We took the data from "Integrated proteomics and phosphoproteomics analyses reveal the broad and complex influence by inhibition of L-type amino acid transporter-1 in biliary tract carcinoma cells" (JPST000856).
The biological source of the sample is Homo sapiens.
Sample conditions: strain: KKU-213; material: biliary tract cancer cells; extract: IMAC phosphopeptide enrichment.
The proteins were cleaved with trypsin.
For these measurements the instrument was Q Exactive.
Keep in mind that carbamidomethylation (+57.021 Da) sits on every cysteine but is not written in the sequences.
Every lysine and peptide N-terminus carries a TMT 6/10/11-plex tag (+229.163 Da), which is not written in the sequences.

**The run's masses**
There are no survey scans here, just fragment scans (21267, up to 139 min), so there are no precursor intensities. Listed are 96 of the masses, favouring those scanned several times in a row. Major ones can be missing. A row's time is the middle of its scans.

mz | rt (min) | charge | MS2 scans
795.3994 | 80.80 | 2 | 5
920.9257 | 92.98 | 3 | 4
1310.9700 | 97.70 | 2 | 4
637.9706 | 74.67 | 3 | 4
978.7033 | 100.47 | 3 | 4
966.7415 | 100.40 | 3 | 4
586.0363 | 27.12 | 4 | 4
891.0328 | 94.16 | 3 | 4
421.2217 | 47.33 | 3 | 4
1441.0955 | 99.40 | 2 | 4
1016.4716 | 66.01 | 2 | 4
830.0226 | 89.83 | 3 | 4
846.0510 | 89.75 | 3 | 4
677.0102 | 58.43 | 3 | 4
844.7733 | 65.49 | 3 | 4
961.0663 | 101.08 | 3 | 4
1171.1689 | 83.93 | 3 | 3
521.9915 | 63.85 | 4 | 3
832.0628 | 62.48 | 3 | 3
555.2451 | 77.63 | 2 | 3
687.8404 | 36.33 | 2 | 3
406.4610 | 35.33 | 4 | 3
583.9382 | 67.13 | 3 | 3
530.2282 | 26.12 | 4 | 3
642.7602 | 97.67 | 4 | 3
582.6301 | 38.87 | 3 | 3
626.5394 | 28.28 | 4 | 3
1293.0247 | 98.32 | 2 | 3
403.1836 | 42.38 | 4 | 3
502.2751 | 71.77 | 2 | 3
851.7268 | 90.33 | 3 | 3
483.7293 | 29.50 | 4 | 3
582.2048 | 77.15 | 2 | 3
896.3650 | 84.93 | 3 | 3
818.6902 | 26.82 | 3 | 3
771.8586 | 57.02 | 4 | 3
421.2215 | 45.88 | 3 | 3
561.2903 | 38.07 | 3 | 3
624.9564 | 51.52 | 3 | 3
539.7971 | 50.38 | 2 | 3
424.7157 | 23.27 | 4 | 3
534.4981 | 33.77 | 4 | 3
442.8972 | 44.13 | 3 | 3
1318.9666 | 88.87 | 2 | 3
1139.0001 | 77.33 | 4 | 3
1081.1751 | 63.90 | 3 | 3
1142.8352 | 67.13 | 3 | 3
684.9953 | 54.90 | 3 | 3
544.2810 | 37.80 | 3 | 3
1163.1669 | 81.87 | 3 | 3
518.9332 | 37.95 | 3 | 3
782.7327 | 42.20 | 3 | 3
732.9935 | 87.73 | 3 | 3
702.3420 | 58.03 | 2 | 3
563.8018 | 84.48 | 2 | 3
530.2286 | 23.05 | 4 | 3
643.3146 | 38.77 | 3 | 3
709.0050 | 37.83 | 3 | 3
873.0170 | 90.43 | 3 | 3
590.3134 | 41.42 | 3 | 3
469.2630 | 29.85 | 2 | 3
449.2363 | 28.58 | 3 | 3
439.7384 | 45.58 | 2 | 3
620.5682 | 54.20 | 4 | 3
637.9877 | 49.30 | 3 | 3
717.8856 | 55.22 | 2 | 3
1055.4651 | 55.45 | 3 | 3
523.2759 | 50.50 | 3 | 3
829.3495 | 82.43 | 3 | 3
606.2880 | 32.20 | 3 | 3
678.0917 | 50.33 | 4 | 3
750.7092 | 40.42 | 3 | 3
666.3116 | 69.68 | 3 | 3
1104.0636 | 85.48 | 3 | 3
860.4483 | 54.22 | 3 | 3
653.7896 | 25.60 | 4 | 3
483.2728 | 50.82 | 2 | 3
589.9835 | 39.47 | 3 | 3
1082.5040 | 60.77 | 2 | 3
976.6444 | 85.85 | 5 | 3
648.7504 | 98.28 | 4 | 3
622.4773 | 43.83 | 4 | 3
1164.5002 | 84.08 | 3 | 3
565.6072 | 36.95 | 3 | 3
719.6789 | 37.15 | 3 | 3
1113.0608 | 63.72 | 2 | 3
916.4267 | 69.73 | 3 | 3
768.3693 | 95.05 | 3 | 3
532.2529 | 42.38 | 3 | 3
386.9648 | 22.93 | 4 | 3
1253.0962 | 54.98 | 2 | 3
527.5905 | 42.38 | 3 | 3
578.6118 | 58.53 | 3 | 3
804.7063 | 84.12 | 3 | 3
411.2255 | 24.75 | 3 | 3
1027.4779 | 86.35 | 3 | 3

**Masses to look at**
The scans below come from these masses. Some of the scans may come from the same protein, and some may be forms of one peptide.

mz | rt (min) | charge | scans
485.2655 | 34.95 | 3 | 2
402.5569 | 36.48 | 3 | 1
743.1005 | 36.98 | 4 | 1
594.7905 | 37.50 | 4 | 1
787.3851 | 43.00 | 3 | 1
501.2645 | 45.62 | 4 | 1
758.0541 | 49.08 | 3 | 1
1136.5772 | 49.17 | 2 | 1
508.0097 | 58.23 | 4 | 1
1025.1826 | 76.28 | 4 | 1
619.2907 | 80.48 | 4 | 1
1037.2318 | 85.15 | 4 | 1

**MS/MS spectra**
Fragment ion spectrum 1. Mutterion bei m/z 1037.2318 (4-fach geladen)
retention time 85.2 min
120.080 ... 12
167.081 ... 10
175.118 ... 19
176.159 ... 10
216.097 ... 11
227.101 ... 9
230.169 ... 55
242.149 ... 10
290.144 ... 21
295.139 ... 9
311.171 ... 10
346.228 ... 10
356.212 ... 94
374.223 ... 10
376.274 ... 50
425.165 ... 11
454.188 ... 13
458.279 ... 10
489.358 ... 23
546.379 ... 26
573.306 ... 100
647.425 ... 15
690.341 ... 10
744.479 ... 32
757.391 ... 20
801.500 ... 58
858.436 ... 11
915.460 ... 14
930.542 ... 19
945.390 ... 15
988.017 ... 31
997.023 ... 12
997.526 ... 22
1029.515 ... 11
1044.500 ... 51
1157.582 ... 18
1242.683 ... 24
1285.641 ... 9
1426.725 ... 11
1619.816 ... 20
Putative peptide: EVDPSTGELQS[Phospho]LQMPES[Phospho]EGPSSLDPSQEGPTGLK as its M+1 isotope
Match confidence: outside chance
Alternatives: EVDPSTGELQS[Phospho]LQMPESEGPS[Phospho]SLDPSQEGPTGLK as its M+1 isotope (outside chance); EVDPSTGELQS[Phospho]LQMPESEGPSS[Phospho]LDPSQEGPTGLK as its M+1 isotope (outside chance); EVDPSTGELQSLQMPES[Phospho]EGPS[Phospho]SLDPSQEGPTGLK as its M+1 isotope (outside chance)
The peaks do not settle the modification site.
From: Sequestosome-1 (SQSTM1, Q13501), if the peptide is right
Identified fragments (best match):
216.097: int(SQ)
227.101: int(PE)
230.169: intact tag
242.149: int(LQ)
376.274: y1
458.279: b2
489.358: y2
546.379: y3
573.306: b3
647.425: y4
744.479: y5
757.391: b5
801.500: y6
858.436: b6
915.460: b7
930.542: y7
1044.500: b8
1157.582: b9
1242.683: y10
1285.641: b10

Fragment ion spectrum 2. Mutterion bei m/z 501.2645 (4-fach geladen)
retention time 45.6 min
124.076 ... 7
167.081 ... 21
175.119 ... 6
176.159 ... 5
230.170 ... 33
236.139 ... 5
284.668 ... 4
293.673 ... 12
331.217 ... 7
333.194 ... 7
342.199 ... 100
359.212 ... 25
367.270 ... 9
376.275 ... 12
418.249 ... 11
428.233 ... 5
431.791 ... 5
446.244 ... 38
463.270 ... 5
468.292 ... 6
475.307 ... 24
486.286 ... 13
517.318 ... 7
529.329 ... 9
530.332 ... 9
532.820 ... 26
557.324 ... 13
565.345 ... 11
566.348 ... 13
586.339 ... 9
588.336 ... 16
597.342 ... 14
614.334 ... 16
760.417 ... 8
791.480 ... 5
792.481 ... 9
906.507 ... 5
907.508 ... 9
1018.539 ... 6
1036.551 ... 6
Putative peptide: ESVS[Phospho]PEDSEKK
Match confidence: secure
From: Replication factor C subunit 1 (RFC1, P35251)
Identified fragments:
230.170: intact tag
331.217: a1
359.212: b1
367.270: y2++
376.275: y1
418.249: a2
428.233: b2-H2O
431.791: y3++
446.244: b2
475.307: y4++
517.318: a3
532.820: y5++
588.336: y6-H2O++
597.342: y6++
614.334: b4-H3PO4

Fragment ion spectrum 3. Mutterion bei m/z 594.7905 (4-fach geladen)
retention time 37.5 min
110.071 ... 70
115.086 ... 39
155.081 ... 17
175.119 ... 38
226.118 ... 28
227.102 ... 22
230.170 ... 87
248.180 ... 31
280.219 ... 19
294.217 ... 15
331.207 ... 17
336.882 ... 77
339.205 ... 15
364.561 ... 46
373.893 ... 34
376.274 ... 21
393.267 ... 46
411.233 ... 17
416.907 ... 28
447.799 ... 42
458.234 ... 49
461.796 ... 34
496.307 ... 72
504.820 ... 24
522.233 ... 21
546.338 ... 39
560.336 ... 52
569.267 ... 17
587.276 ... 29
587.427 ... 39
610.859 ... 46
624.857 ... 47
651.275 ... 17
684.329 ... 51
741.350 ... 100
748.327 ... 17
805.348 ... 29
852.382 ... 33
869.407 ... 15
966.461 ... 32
Putative peptide: KPTHS[Phospho]QEPQGPEAM[Oxidation]ER
Match confidence: secure
From: DNA-directed RNA polymerase I subunit RPA1 (POLR1A, O95602)
Identified fragments:
110.071: imm. H
175.119: y1
230.170: intact tag
294.217: b1++
393.267: b3++
458.234: y4-CH4SO
461.796: b4++
496.307: b5-H3PO4++
522.233: y4
560.336: b6-H3PO4++
587.276: y5-CH4SO
587.427: b1
624.857: b7-H3PO4++
651.275: y5
684.329: y6-CH4SO
741.350: y7-CH4SO
748.327: y6
805.348: y7
869.407: y8-CH4SO
966.461: y9-CH4SO

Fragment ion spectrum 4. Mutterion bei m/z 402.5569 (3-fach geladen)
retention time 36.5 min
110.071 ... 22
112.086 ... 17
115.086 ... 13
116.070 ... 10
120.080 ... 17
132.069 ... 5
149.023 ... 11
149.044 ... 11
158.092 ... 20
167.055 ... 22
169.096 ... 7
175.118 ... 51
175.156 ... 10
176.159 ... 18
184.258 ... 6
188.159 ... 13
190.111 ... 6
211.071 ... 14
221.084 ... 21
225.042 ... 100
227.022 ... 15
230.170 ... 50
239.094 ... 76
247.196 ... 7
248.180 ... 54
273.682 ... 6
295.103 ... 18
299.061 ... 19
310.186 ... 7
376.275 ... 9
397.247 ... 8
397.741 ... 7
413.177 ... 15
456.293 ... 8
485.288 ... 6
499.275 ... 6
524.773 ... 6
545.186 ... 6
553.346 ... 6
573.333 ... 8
Putative peptide: no reliable match

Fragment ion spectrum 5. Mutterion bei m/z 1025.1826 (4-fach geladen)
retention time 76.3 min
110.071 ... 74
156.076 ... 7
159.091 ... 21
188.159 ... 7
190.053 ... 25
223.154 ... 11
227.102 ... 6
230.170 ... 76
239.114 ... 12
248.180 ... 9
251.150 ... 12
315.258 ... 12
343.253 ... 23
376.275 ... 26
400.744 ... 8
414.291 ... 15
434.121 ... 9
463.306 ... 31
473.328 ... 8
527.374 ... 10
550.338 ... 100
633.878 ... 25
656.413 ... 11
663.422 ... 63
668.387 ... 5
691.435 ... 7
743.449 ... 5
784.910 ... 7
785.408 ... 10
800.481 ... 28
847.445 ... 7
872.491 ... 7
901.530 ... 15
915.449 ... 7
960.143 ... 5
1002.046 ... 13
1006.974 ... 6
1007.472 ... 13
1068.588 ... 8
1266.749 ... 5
Putative peptide: IALESEGRPEEQMES[Phospho]DNCS[Phospho]GGDDDWTHLSSK
Match confidence: probable
From: Sequestosome-1 (SQSTM1, Q13501)
Identified fragments:
110.071: imm. H
159.091: imm. W
223.154: y2-H2O++
227.102: int(PE)
230.170: intact tag
239.114: int(TH)
251.150: int(HL)
315.258: a1
343.253: b1
376.275: y1
400.744: y5++
414.291: b2
463.306: y2
527.374: b3
550.338: y3
656.413: b4
663.422: y4
743.449: b5
784.910: b12++
785.408: b12++ isotope
800.481: y5
872.491: b6
901.530: y6
1006.974: b16-H3PO4++
1007.472: b16-H3PO4++ isotope
1068.588: b8-NH3

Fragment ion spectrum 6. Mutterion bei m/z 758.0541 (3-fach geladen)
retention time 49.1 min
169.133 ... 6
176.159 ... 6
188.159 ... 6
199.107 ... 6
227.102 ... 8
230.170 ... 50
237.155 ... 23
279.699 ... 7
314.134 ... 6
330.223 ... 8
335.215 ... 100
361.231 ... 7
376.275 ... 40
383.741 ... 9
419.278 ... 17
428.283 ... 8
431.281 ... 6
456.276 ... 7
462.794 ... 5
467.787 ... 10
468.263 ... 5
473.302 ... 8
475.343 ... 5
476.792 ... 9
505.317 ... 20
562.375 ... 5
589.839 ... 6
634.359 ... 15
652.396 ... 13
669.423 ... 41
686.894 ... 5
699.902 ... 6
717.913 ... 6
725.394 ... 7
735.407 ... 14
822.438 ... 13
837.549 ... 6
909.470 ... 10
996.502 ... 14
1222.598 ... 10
Putative peptide: SRLT[Phospho]PVSPESSSTEEK
Match confidence: secure
From: Sequestosome-1 (SQSTM1, Q13501)
Identified fragments:
199.107: int(PE-CO)
227.102: int(PE)
230.170: intact tag
237.155: b2++
314.134: int(SPE)
335.215: b4-H3PO4++
376.275: y1
383.741: b5-H3PO4++
456.276: b2-NH3
473.302: b2
476.792: b7-H3PO4++
505.317: y2
589.839: b9-H3PO4++
634.359: y3
669.423: b4-H3PO4
725.394: precursor-H3PO4+++
735.407: y4
822.438: y5
909.470: y6
996.502: y7
1222.598: y9

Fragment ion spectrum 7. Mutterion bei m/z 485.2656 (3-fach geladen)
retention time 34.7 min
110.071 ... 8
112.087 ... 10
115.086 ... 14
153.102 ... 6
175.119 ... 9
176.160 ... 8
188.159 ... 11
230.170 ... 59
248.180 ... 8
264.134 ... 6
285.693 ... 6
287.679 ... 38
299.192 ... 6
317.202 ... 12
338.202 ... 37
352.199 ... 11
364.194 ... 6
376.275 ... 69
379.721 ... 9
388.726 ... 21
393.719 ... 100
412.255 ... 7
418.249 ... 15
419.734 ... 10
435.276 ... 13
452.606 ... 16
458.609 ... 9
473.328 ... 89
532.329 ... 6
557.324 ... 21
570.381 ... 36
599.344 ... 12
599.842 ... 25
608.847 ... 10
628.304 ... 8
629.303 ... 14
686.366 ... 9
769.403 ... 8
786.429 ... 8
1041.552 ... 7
Putative peptide: STRET[Phospho]PPK
Match confidence: secure
From: Heterochromatin protein 1-binding protein 3 (HP1BP3, Q5SSJ5)
Identified fragments:
112.087: imm. R-NH3
230.170: intact tag
285.693: y3++
287.679: b3++
317.202: b1
352.199: b4++
376.275: y1
393.719: b5-H3PO4++
418.249: b2
452.606: precursor-H3PO4+++
473.328: y2
557.324: b3-NH3
570.381: y3
686.366: b4-NH3
786.429: b5-H3PO4

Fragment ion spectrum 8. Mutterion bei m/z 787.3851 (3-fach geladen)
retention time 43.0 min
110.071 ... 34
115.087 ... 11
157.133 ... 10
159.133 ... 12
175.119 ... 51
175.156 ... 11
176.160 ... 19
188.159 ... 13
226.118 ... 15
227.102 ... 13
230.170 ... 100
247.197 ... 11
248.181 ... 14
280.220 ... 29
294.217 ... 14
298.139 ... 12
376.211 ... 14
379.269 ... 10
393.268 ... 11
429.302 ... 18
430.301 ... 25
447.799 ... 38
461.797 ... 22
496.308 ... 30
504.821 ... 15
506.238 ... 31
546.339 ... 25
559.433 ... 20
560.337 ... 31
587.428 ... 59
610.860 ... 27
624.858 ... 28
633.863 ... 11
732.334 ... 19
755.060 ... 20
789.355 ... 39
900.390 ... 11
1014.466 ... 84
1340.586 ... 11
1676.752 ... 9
Against scan 3, the neutral mass is about 16.00 Da lighter. The peaks in common include that scan's b1, b1++, b3++, b4++ and y1. Moved by the same mass: scan 3's y4 to 506.238, y6 to 732.334, y7 to 789.355.
Putative peptide: KPTHS[Phospho]QEPQGPEAMER
Match confidence: secure
From: DNA-directed RNA polymerase I subunit RPA1 (POLR1A, O95602)
Identified fragments:
110.071: imm. H
175.119: y1
226.118: int(PQ)
227.102: int(EP)
230.170: intact tag
294.217: b1++
298.139: int(PEA)
393.268: b3++
461.797: b4++
496.308: b5-H3PO4++
506.238: y4
559.433: a1
560.337: b6-H3PO4++
587.428: b1
624.858: b7-H3PO4++
732.334: y6
789.355: y7
900.390: y8-NH3
1014.466: y9
1340.586: y12-H3PO4

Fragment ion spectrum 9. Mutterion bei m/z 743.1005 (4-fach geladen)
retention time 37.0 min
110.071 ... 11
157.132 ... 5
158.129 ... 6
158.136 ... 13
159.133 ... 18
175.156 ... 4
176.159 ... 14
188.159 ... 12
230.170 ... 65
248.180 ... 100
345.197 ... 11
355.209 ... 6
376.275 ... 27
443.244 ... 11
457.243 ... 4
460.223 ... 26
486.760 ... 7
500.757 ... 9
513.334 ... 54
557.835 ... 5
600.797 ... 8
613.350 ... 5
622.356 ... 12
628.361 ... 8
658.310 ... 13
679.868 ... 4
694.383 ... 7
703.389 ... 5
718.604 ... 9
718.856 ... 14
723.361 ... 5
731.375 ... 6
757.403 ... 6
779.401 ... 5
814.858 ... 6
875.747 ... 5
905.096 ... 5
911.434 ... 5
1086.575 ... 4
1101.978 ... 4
Putative peptide: DVPEDVAQEM[Oxidation]VESGYVCEGDHK as its M+2 isotope
Match confidence: uncertain
From: Serine/threonine-protein kinase WNK1 (WNK1, Q9H4A3), if the peptide is right
Identified fragments:
110.071: imm. H
230.170: intact tag
345.197: b1
376.275: y1
513.334: y2
628.361: y3

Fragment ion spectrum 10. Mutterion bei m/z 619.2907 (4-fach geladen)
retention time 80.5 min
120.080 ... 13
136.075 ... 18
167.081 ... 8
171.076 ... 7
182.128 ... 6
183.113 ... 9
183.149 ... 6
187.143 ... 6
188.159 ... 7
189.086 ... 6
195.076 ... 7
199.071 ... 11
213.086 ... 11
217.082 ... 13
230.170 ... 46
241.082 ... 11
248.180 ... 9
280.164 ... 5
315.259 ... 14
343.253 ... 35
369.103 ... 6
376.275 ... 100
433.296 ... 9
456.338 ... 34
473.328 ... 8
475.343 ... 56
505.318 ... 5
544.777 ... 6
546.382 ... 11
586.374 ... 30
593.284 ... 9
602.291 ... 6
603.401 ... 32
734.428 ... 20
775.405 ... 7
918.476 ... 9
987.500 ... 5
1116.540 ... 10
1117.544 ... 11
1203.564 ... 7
Putative peptide: IIYDS[Phospho]DS[Phospho]ESEETLQVK
Match confidence: outside chance
Alternatives: IIYDS[Phospho]DSES[Phospho]EETLQVK (outside chance); IIYDS[Phospho]DSESEET[Phospho]LQVK (outside chance); IIYDSDS[Phospho]ES[Phospho]EETLQVK (outside chance)
The peaks do not settle the modification site.
From: Replication factor C subunit 1 (RFC1, P35251), if the peptide is right
Identified fragments (best match):
136.075: imm. Y
189.086: int(ES-CO)
199.071: int(ES-H2O)
217.082: int(ES)
230.170: intact tag
315.259: a1
343.253: b1
376.275: y1
456.338: b2
475.343: y2
586.374: y3-NH3
603.401: y3
734.428: b4
918.476: b6-H3PO4

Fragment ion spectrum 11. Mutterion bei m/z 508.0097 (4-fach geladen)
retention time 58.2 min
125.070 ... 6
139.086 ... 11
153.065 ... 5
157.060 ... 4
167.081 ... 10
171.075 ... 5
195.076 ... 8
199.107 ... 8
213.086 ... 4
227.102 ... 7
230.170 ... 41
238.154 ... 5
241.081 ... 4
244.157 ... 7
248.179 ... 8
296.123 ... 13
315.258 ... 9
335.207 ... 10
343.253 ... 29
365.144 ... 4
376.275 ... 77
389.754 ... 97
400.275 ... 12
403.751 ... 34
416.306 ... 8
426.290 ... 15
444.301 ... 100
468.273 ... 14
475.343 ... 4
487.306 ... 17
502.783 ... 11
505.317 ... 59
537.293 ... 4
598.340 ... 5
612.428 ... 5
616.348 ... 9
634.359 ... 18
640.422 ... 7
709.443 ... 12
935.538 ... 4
Compared with scan 6, the neutral mass is about 243.13 Da lighter. Recurring here: that scan's y1, y2 and y3.
Putative peptide: LTPVS[Phospho]PESSSTEEK
Match confidence: secure
From: Sequestosome-1 (SQSTM1, Q13501)
Identified fragments:
199.107: int(TP)
227.102: int(PE)
230.170: intact tag
244.157: y2-H2O++
315.258: a1
343.253: b1
376.275: y1
416.306: a2
426.290: b2-H2O
444.301: b2
487.306: y2-H2O
505.317: y2
612.428: a4
616.348: y3-H2O
634.359: y3
640.422: b4
709.443: b5-H3PO4
935.538: b7-H3PO4

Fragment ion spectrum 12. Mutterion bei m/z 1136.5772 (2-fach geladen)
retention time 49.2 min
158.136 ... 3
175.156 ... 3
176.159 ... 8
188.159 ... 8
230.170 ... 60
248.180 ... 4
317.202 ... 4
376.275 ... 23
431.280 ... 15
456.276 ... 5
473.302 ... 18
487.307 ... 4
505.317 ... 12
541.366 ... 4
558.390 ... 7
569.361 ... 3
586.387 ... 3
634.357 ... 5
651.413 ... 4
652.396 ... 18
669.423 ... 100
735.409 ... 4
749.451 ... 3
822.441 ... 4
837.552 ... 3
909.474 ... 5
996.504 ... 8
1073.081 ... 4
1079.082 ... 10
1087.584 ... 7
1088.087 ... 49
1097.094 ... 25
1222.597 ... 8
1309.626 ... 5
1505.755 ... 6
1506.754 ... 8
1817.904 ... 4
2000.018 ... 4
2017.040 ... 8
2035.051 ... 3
Same neutral mass as scan 6, at another charge and at about the same time. Shared peaks include scan 6's y1, y2, y3, y4, y5, y6, y7 and y9.
Putative peptide: SRLT[Phospho]PVSPESSSTEEK
Match confidence: secure
From: Sequestosome-1 (SQSTM1, Q13501)
Identified fragments:
230.170: intact tag
317.202: b1
376.275: y1
456.276: b2-NH3
473.302: b2
487.307: y2-H2O
505.317: y2
558.390: a3
569.361: b3-NH3
586.387: b3
634.357: y3
669.423: b4-H3PO4
735.409: y4
822.441: y5
909.474: y6
996.504: y7
1087.584: precursor-H3PO4++
1222.597: y9
1309.626: y10
1505.755: y12
1506.754: y12 isotope

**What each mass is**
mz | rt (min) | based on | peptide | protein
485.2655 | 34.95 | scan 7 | STRET[Phospho]PPK | HP1BP3
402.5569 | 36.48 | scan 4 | unlabelled | -
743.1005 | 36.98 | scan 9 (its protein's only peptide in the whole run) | DVPEDVAQEM[Oxidation]VESGYVCEGDHK as its M+2 isotope (only a guess) | WNK1, if the peptide is right (rests on one peptide)
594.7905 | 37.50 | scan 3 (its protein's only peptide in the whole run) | KPTHS[Phospho]QEPQGPEAM[Oxidation]ER | POLR1A (rests on one peptide)
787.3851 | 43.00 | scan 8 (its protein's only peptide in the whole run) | KPTHS[Phospho]QEPQGPEAMER | POLR1A (rests on one peptide)
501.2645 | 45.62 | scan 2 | ESVS[Phospho]PEDSEKK | RFC1
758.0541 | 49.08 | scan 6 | SRLT[Phospho]PVSPESSSTEEK | SQSTM1
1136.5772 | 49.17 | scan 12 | SRLT[Phospho]PVSPESSSTEEK | SQSTM1
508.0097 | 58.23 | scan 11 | LTPVS[Phospho]PESSSTEEK | SQSTM1
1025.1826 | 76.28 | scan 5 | IALESEGRPEEQMES[Phospho]DNCS[Phospho]GGDDDWTHLSSK | SQSTM1
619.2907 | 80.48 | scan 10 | IIYDS[Phospho]DS[Phospho]ESEETLQVK (only a guess) | RFC1, if the peptide is right
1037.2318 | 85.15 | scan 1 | EVDPSTGELQS[Phospho]LQMPES[Phospho]EGPSSLDPSQEGPTGLK as its M+1 isotope (only a guess) | SQSTM1, if the peptide is right

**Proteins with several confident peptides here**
- Scans 5, 6, 11 and 12: 3 peptides of Sequestosome-1 (SQSTM1, Q13501). These scans cover residues 266-281 and 314-344 of its 440 residues. Scan 1 may belong here too.